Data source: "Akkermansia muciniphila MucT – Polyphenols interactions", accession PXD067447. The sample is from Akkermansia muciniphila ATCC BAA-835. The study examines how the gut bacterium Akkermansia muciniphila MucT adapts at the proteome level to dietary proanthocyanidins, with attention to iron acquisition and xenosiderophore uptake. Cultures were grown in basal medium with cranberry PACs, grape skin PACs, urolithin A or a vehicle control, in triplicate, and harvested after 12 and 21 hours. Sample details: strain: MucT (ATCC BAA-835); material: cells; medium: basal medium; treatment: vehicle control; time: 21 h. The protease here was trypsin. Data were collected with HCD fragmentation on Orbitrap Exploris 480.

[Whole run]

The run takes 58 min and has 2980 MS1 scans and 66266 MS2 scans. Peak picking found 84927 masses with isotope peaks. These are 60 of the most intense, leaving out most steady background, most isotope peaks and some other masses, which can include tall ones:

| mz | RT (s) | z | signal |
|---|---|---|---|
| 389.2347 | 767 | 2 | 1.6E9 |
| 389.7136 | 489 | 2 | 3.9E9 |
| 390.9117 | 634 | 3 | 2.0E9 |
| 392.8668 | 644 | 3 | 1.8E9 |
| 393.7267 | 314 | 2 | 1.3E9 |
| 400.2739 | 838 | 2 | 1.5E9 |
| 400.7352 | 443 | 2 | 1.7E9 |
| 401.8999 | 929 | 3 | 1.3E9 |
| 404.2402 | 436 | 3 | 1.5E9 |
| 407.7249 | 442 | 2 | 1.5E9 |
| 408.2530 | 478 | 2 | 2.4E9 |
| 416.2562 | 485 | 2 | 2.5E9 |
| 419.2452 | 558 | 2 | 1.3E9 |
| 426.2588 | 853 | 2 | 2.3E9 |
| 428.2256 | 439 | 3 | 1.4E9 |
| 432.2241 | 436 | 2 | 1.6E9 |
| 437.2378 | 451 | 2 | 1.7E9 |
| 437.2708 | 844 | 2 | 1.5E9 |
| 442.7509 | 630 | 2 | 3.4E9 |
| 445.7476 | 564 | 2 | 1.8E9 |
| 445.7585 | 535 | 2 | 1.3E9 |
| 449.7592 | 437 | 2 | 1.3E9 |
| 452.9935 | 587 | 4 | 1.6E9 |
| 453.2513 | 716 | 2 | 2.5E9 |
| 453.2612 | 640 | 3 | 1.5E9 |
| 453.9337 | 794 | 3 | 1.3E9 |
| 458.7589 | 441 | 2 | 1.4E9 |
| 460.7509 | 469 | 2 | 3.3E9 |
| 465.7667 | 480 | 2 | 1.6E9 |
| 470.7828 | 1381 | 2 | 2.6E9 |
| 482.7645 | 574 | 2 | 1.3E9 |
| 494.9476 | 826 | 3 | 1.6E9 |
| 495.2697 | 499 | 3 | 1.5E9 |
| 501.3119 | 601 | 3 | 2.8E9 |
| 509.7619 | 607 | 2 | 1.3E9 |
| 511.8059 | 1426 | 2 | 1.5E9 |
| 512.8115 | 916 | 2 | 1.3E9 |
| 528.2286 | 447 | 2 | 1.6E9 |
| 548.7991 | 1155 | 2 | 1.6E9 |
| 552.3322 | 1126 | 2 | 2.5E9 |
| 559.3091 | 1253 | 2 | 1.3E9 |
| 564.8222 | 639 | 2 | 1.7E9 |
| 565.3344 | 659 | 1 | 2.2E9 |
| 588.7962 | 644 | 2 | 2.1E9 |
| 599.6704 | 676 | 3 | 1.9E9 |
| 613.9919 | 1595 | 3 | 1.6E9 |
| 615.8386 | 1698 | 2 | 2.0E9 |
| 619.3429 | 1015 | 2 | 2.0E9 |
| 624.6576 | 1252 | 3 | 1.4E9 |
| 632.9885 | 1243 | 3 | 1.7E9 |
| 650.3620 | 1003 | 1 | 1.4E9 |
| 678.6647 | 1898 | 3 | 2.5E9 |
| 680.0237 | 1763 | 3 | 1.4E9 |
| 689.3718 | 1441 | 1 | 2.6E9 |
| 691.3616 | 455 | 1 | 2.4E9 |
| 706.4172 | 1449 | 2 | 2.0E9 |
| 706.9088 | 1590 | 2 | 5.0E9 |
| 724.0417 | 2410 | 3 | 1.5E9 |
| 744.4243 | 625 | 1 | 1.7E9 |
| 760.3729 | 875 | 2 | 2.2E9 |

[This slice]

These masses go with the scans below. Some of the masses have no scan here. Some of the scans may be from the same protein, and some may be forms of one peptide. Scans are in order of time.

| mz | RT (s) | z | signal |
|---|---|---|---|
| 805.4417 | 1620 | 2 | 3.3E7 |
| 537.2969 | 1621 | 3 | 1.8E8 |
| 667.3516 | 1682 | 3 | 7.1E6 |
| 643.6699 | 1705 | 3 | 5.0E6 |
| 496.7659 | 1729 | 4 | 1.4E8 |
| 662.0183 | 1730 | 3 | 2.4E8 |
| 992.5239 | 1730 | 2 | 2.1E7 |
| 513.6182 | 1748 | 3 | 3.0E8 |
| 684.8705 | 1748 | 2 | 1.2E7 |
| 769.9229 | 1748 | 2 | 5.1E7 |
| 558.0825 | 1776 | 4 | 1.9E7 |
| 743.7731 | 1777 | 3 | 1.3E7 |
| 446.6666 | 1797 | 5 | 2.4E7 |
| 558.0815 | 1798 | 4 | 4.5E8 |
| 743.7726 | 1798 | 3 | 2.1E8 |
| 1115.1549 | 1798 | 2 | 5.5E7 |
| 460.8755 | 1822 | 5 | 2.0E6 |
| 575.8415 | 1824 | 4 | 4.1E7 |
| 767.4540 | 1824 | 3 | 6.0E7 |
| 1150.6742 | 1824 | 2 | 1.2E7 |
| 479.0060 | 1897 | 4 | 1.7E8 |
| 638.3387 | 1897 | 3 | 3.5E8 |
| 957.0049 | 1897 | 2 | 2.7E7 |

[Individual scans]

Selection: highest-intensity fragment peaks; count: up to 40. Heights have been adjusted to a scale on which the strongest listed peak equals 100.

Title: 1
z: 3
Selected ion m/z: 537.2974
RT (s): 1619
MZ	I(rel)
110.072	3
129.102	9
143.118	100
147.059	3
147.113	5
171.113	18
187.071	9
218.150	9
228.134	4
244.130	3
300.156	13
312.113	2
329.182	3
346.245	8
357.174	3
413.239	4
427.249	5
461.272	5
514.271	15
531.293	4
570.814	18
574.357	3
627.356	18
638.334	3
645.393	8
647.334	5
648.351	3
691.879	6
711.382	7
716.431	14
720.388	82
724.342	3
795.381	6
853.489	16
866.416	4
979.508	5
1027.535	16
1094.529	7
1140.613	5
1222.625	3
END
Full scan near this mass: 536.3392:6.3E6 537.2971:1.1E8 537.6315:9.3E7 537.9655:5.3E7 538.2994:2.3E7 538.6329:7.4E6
Interpretation: GIGEILC(+71.04)HAAIDKAK, 0.90
Protein: Transcriptional regulator, MarR family with acetyltransferase activity (Amuc_0834, B2UQD2)
Interpreted peaks:
immonium H	110.072
y1-H2O	129.102
a2	143.118
y1	147.113
b2	171.113
internal-GE	187.071
y2	218.150
b3	228.134
internal-DK	244.130
internal-IGE	300.156
internal-C(+71.04)H	312.113
a4	329.182
y3	346.245
b4	357.174
internal-IGEI	413.239
y8 2+	427.249
y4	461.272
y9 2+	514.271
prec-H2O 3+	531.293
y10 2+	570.814
y5	574.357
y11 2+	627.356
y6	645.393
y12 2+	691.879
y13-H2O 2+	711.382
y7	716.431
y13 2+	720.388
y8	853.489
y9	1027.535
y10	1140.613

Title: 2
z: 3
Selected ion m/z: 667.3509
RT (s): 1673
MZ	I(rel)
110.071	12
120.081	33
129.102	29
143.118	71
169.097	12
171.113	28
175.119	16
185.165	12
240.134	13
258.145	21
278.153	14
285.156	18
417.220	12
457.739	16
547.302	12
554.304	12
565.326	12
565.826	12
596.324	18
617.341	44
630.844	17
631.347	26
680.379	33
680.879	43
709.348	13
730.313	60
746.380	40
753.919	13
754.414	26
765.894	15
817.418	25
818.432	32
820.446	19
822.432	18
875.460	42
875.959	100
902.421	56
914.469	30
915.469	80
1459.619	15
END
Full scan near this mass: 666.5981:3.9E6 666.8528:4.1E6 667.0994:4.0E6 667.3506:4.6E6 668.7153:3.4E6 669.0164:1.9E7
Interpretation: GIGEILC(+71.04)H(+15.99)AAIDKAKDMK, 0.25 / GIGEILC(+71.04)HAAIDKAKDM(+15.99)K, 0.10 / anything else, 0.65
Protein: Transcriptional regulator, MarR family with acetyltransferase activity (Amuc_0834, B2UQD2), if the peptide is right
Interpreted peaks (first sequence):
immonium H	110.071
y1-H2O	129.102
a2	143.118
b2	171.113
y2	278.153
y12 2+	709.348
y13 2+	765.894
y7-H2O	817.418
y14 2+	822.432
y16 2+	915.469

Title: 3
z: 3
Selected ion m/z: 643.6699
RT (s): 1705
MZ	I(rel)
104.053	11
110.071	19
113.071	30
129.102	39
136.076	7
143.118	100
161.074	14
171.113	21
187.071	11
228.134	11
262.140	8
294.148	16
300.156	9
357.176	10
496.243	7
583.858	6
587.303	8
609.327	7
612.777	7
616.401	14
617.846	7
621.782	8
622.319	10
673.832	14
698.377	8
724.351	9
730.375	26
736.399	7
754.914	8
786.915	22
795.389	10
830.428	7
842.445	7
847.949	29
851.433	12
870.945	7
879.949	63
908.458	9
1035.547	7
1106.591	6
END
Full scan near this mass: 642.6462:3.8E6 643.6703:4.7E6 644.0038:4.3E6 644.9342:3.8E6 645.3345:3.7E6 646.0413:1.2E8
Compared with scan 1, this peptide measures about 319.12 Da heavier. Recurring here: scan 1's b2, b3 and b4. Shifted by that mass, divided by the ion's charge: scan 1's y7 to 1035.547 (y9 here), y9 2+ to 673.832 (y12 2+ here), y10 2+ to 730.375 (y13 2+ here), y11 2+ to 786.915 (y14 2+ here), y13 2+ to 879.949 (y16 2+ here).
Interpretation: GIGEILCHAAIDKAKDM(+15.99)K, 0.99
Protein: Transcriptional regulator, MarR family with acetyltransferase activity (Amuc_0834, B2UQD2)
Interpreted peaks:
immonium M	104.053
immonium H	110.071
y1-H2O	129.102
a2	143.118
b2	171.113
internal-GE	187.071
b3	228.134
y2	294.148
internal-IGE	300.156
b4	357.176
y11 2+	622.319
y12 2+	673.832
y13-CH4SO 2+	698.377
y13 2+	730.375
y6	736.399
y14-CH4SO 2+	754.914
y14 2+	786.915
y16-CH4SO 2+	847.949
y7	851.433
y16-H2O 2+	870.945
y16 2+	879.949
y9	1035.547
y10	1106.591

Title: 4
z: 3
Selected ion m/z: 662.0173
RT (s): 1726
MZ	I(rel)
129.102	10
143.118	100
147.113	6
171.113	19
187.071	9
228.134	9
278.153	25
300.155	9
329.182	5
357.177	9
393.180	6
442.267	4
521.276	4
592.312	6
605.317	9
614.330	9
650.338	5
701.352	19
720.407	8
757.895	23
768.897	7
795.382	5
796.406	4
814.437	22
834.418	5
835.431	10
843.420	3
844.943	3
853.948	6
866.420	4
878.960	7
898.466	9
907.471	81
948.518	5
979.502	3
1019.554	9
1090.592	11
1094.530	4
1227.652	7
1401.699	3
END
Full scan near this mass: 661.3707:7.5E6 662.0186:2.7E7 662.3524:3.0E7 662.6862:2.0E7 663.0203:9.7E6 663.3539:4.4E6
Relative to scan 1, this peptide measures about 374.16 Da heavier. Recurring here: scan 1's b2, b3, b4 and y1. Moved by the same mass: that scan's y2 to 592.312 (y5 here), y3 to 720.407 (y6 here), y4 to 835.431 (y7 here), y5 to 948.518 (y8 here), y6 to 1019.554 (y9 here).
Interpretation: GIGEILC(+71.04)HAAIDKAKDMK, 0.90
Protein: Transcriptional regulator, MarR family with acetyltransferase activity (Amuc_0834, B2UQD2)
Interpreted peaks:
y1-H2O	129.102
a2	143.118
y1	147.113
b2	171.113
internal-GE	187.071
b3	228.134
y2	278.153
internal-IGE	300.155
a4	329.182
b4	357.177
y3	393.180
y4	521.276
y5	592.312
y16 3+	605.317
y11 2+	614.330
y12 2+	701.352
y6	720.407
y13 2+	757.895
y14 2+	814.437
y7	835.431
b16-H2O 2+	844.943
b16 2+	853.948
y15 2+	878.960
y16-H2O 2+	898.466
y16 2+	907.471
y8	948.518
y9	1019.554
y10	1090.592
y11	1227.652
y12	1401.699

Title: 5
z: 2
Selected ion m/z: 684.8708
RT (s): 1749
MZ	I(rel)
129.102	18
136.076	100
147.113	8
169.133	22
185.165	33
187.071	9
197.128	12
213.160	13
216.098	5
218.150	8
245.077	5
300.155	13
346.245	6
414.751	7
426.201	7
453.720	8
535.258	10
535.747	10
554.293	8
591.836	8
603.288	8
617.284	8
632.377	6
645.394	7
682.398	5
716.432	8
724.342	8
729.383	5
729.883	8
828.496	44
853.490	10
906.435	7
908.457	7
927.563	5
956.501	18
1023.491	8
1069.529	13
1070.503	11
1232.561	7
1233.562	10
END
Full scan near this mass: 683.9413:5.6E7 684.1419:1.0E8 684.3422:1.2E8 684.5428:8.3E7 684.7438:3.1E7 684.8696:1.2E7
Against scan 1, the neutral mass is about 241.14 Da lighter. The peaks in common include that scan's y1, y2, y3, y6, y7 and y8.
Interpretation: GEILCHAAIDKAK, 0.99
Protein: Transcriptional regulator, MarR family with acetyltransferase activity (Amuc_0834, B2UQD2)
Interpreted peaks:
y1-H2O	129.102
y1	147.113
b2	187.071
y2	218.150
b3	300.155
y3	346.245
y11 2+	591.836
y6	645.394
y7	716.432
b7	724.342
y8	853.490
y9	956.501
b10	1023.491

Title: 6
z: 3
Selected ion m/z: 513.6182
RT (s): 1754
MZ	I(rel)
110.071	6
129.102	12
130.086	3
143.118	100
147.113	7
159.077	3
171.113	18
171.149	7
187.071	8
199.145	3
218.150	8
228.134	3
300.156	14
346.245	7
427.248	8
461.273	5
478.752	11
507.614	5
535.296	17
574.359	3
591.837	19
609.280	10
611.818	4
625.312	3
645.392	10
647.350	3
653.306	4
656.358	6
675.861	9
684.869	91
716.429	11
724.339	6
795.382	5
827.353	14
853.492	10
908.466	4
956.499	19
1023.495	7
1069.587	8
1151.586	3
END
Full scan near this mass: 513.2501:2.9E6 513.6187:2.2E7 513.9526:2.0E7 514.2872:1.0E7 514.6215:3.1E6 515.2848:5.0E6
Compared with scan 1, this peptide measures about 71.04 Da lighter. The peaks in common include that scan's y2, y3, y4, y5, y6, y7, y8 and y8 2+. Moved by the same mass, divided by the ion's charge: that scan's y9 to 956.499, y9 2+ to 478.752, y10 to 1069.587, y10 2+ to 535.296, y11 2+ to 591.837.
Interpretation: GIGEILCHAAIDKAK, 0.99
Protein: Transcriptional regulator, MarR family with acetyltransferase activity (Amuc_0834, B2UQD2)
Interpreted peaks:
immonium H	110.071
y1-H2O	129.102
y1-NH3	130.086
a2	143.118
y1	147.113
internal-GE-CO	159.077
b2	171.113
internal-GE	187.071
y2	218.150
b3	228.134
internal-IGE	300.156
y3	346.245
y8 2+	427.248
y4	461.273
y9 2+	478.752
prec-H2O 3+	507.614
y10 2+	535.296
y5	574.359
y11 2+	591.837
y6	645.392
y12-H2O 2+	647.350
y12 2+	656.358
y13-H2O 2+	675.861
y13 2+	684.869
y7	716.429
y8	853.492
y9	956.499
y10	1069.587

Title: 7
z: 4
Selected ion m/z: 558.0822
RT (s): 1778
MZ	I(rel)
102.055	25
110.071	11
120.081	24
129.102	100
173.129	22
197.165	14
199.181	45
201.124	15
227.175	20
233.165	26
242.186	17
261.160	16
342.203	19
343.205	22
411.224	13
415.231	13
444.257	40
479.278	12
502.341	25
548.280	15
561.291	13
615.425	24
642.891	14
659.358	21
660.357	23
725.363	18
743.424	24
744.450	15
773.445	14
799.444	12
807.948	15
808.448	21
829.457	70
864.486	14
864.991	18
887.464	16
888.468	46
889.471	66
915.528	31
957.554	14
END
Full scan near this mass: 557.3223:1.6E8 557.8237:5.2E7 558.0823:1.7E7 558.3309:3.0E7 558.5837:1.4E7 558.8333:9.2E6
Interpretation: KILFLESNTLLKPAIHTYK, 0.99
Protein: Transcriptional regulator, MarR family with acetyltransferase activity (Amuc_0834, B2UQD2)
Interpreted peaks:
immonium E	102.055
immonium H	110.071
immonium F	120.081
y1-H2O	129.102
b2	242.186
y3	411.224
y7 2+	415.231
y8 2+	479.278
b4	502.341
y4	548.280
b5	615.425
y11 2+	642.891
y13 2+	743.424
y14-NH3 2+	799.444
y14 2+	807.948
y14 2+ iso1	808.448
y7	829.457
y15 2+	864.486
y15 2+ iso1	864.991
y8	957.554

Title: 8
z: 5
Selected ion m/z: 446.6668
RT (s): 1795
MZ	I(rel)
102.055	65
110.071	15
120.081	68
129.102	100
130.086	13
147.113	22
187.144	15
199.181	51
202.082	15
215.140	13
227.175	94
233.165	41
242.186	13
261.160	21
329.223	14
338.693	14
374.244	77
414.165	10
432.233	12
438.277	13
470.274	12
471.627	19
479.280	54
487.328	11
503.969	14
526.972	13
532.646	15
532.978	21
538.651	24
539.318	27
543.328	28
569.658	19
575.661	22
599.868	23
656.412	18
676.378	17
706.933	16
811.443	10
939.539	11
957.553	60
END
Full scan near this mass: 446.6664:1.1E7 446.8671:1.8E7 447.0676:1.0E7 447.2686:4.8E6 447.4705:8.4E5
Interpretation: ILFLESNTLLKPAIHTYKK, 0.99
Protein: Transcriptional regulator, MarR family with acetyltransferase activity (Amuc_0834, B2UQD2)
Interpreted peaks:
immonium E	102.055
immonium H	110.071
immonium F	120.081
y1-H2O	129.102
y1-NH3	130.086
y1	147.113
internal-TL-CO	187.144
a2	199.181
internal-SN	202.082
internal-TL	215.140
b2	227.175
internal-LK	242.186
y4-H2O 2+	261.160
y5 2+	338.693
b3	374.244
y8-H2O 2+	470.274
y12 3+	471.627
y8 2+	479.280
b4	487.328
y14 3+	538.651
y4	539.318
y9 2+	543.328
y10 2+	599.868
y11 2+	656.412
y5	676.378
y12 2+	706.933
y8-H2O	939.539
y8	957.553

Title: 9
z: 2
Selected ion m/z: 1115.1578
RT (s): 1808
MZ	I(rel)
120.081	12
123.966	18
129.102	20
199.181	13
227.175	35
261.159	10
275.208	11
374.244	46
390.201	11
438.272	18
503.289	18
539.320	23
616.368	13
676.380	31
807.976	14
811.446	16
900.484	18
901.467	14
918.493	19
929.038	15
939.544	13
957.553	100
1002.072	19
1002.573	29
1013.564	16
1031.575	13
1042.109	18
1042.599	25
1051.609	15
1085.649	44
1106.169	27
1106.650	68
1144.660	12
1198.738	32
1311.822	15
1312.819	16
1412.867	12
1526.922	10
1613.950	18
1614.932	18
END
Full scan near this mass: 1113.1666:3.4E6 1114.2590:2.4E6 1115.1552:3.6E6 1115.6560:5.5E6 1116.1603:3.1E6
Same neutral mass as scan 8, at another charge and at about the same time. Recurring here: that scan's b2, b3, y4, y5 and y8.
Interpretation: ILFLESNTLLKPAIHTYKK, 0.99
Protein: Transcriptional regulator, MarR family with acetyltransferase activity (Amuc_0834, B2UQD2)
Interpreted peaks:
immonium F	120.081
y1-H2O	129.102
a2	199.181
b2	227.175
internal-LF	261.159
y2	275.208
b3	374.244
internal-FLE	390.201
y3	438.272
internal-LFLE	503.289
y4	539.320
b5	616.368
y5	676.380
b8-H2O	900.484
b8-NH3	901.467
b8	918.493
y8-H2O	939.544
y8	957.553
y17 2+	1002.072
y17 2+ iso1	1002.573
b9-H2O	1013.564
b9	1031.575
b18 2+	1042.109
y9	1085.649
prec-NH3 2+	1106.650
b10	1144.660
y10	1198.738
y11	1311.822
y11 iso1	1312.819
y12	1412.867
y13	1526.922
y14	1613.950

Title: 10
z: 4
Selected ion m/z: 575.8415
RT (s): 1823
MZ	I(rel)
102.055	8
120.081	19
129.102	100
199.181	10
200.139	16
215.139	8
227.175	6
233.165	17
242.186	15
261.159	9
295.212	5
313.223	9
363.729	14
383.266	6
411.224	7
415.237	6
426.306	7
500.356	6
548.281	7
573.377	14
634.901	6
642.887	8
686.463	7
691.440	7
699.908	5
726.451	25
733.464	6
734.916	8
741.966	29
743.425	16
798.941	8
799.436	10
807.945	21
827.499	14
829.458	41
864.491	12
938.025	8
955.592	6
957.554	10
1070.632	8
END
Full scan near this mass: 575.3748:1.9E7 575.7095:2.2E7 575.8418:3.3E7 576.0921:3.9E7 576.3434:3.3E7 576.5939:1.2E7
Against scan 7, the neutral mass is about 71.04 Da heavier. Recurring here: that scan's y4, y7, y7 2+, y8, y11 2+, y13 2+, y14 2+ and y15 2+. Shifted by that mass: scan 7's b2 to 313.223 (b3 here), b4 to 573.377 (b5 here), b5 to 686.463 (b6 here).
Interpretation: AKILFLESNTLLKPAIHTYK, 0.99
Protein: Transcriptional regulator, MarR family with acetyltransferase activity (Amuc_0834, B2UQD2)
Interpreted peaks:
immonium E	102.055
immonium F	120.081
y1-H2O	129.102
internal-IL-CO	199.181
b2	200.139
internal-TL	215.139
internal-IL	227.175
internal-LF-CO	233.165
internal-LF	261.159
b3-H2O	295.212
b3	313.223
y3	411.224
y7 2+	415.237
b4	426.306
y4	548.281
b5	573.377
y11 2+	642.887
b6	686.463
y12 2+	699.908
y13-NH3 2+	734.916
y13 2+	743.425
y14-H2O 2+	798.941
y14-NH3 2+	799.436
y14 2+	807.945
y7	829.458
y15 2+	864.491
y16 2+	938.025
y8	957.554
y9	1070.632
Probable co-eluting peptide: LKTLLSLKTPEVIIR, charge 3, m/z 575.37; its peaks: b2 242.186, y4 500.356, y6 726.451, y7 827.499, y8 955.592

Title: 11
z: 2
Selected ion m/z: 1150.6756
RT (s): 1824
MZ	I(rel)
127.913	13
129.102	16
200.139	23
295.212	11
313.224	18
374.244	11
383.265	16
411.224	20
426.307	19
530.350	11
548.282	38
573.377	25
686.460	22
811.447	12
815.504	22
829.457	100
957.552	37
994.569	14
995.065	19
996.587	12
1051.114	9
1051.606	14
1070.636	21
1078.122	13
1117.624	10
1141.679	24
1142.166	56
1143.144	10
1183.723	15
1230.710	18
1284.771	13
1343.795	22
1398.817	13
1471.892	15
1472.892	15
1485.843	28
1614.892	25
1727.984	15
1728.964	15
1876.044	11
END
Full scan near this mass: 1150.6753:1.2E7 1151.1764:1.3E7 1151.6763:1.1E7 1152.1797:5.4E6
The same neutral mass as scan 10, at another charge and at about the same time. Shared peaks include that scan's b4, b5, b6, y3, y4, y7, y8 and y9.
Interpretation: AKILFLESNTLLKPAIHTYK, 0.99
Protein: Transcriptional regulator, MarR family with acetyltransferase activity (Amuc_0834, B2UQD2)
Interpreted peaks:
y1-H2O	129.102
b2	200.139
b3-H2O	295.212
b3	313.224
internal-ILF	374.244
y3	411.224
b4	426.307
y4	548.282
b5	573.377
b6	686.460
y7-H2O	811.447
b7	815.504
y7	829.457
y8	957.552
y17 2+	994.569
y17 2+ iso1	995.065
y18 2+	1051.114
y18 2+ iso1	1051.606
y9	1070.636
b10	1117.624
prec-NH3 2+	1142.166
y10	1183.723
b11	1230.710
y11	1284.771
b12	1343.795
y12	1398.817
b13	1471.892
b13 iso1	1472.892
y13	1485.843
y14	1614.892
y15	1727.984

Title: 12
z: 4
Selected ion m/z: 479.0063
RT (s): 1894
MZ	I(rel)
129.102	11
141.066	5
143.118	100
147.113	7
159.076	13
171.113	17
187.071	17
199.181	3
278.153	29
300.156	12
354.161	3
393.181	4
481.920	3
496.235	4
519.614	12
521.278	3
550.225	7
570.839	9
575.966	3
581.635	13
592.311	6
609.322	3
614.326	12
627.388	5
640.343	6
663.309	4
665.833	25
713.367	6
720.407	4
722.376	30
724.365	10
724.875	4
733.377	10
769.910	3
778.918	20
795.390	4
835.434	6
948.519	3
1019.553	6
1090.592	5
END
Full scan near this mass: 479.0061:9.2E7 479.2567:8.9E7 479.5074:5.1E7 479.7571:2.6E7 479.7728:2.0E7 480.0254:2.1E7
Relative to scan 3, this peptide measures about 15.99 Da lighter. Recurring here: scan 3's b2. Moved by the same mass: scan 3's y2 to 278.153, y6 to 720.407, y7 to 835.434, y9 to 1019.553, y10 to 1090.592.
Interpretation: GIGEILCHAAIDKAKDMK, 0.99
Protein: Transcriptional regulator, MarR family with acetyltransferase activity (Amuc_0834, B2UQD2)
Interpreted peaks:
y1-H2O	129.102
a2	143.118
y1	147.113
internal-GE-CO	159.076
b2	171.113
internal-GE	187.071
y2	278.153
internal-IGE	300.156
internal-LCH	354.161
y3	393.181
y13 3+	481.920
y14 3+	519.614
y4	521.278
y16 3+	581.635
y5	592.311
y11 2+	614.326
y12 2+	665.833
y13-H2O 2+	713.367
y6	720.407
y13 2+	722.376
y14-H2O 2+	769.910
y14 2+	778.918
y7	835.434
y8	948.519
y9	1019.553
y10	1090.592

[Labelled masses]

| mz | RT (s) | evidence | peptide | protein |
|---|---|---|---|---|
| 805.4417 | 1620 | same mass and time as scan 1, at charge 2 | GIGEILC(+71.04)HAAIDKAK | Transcriptional regulator, MarR family with acetyltransferase activity (B2UQD2) |
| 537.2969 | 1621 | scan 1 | GIGEILC(+71.04)HAAIDKAK | Transcriptional regulator, MarR family with acetyltransferase activity (B2UQD2) |
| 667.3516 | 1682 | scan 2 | GIGEILC(+71.04)H(+15.99)AAIDKAKDMK (only a guess) | Transcriptional regulator, MarR family with acetyltransferase activity (B2UQD2), if the peptide is right |
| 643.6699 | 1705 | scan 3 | GIGEILCHAAIDKAKDM(+15.99)K | Transcriptional regulator, MarR family with acetyltransferase activity (B2UQD2) |
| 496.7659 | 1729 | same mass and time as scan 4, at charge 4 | GIGEILC(+71.04)HAAIDKAKDMK | Transcriptional regulator, MarR family with acetyltransferase activity (B2UQD2) |
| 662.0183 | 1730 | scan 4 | GIGEILC(+71.04)HAAIDKAKDMK | Transcriptional regulator, MarR family with acetyltransferase activity (B2UQD2) |
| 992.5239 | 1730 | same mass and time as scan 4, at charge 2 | GIGEILC(+71.04)HAAIDKAKDMK | Transcriptional regulator, MarR family with acetyltransferase activity (B2UQD2) |
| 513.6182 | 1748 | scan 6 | GIGEILCHAAIDKAK | Transcriptional regulator, MarR family with acetyltransferase activity (B2UQD2) |
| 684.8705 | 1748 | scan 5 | GEILCHAAIDKAK | Transcriptional regulator, MarR family with acetyltransferase activity (B2UQD2) |
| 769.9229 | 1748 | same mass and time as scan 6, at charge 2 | GIGEILCHAAIDKAK | Transcriptional regulator, MarR family with acetyltransferase activity (B2UQD2) |
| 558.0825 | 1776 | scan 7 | KILFLESNTLLKPAIHTYK | Transcriptional regulator, MarR family with acetyltransferase activity (B2UQD2) |
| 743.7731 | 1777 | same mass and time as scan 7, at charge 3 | KILFLESNTLLKPAIHTYK | Transcriptional regulator, MarR family with acetyltransferase activity (B2UQD2) |
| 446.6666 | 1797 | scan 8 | ILFLESNTLLKPAIHTYKK | Transcriptional regulator, MarR family with acetyltransferase activity (B2UQD2) |
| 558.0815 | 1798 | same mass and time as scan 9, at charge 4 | ILFLESNTLLKPAIHTYKK | Transcriptional regulator, MarR family with acetyltransferase activity (B2UQD2) |
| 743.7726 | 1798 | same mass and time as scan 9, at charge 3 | ILFLESNTLLKPAIHTYKK | Transcriptional regulator, MarR family with acetyltransferase activity (B2UQD2) |
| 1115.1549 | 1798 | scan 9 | ILFLESNTLLKPAIHTYKK | Transcriptional regulator, MarR family with acetyltransferase activity (B2UQD2) |
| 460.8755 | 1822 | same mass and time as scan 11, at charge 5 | AKILFLESNTLLKPAIHTYK | Transcriptional regulator, MarR family with acetyltransferase activity (B2UQD2) |
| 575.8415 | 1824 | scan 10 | AKILFLESNTLLKPAIHTYK | Transcriptional regulator, MarR family with acetyltransferase activity (B2UQD2) |
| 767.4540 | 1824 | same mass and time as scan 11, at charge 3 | AKILFLESNTLLKPAIHTYK | Transcriptional regulator, MarR family with acetyltransferase activity (B2UQD2) |
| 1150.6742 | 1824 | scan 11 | AKILFLESNTLLKPAIHTYK | Transcriptional regulator, MarR family with acetyltransferase activity (B2UQD2) |
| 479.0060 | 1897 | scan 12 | GIGEILCHAAIDKAKDMK | Transcriptional regulator, MarR family with acetyltransferase activity (B2UQD2) |
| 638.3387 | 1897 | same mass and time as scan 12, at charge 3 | GIGEILCHAAIDKAKDMK | Transcriptional regulator, MarR family with acetyltransferase activity (B2UQD2) |
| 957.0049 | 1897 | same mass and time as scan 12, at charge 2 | GIGEILCHAAIDKAKDMK | Transcriptional regulator, MarR family with acetyltransferase activity (B2UQD2) |

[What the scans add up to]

- Scans 1, 3, 4, 5, 6, 7, 8, 9, 10, 11 and 12: 6 peptides of Transcriptional regulator, MarR family with acetyltransferase activity (Amuc_0834, B2UQD2). These scans cover residues 254-292 of its 318 residues. Scan 2 may belong here too.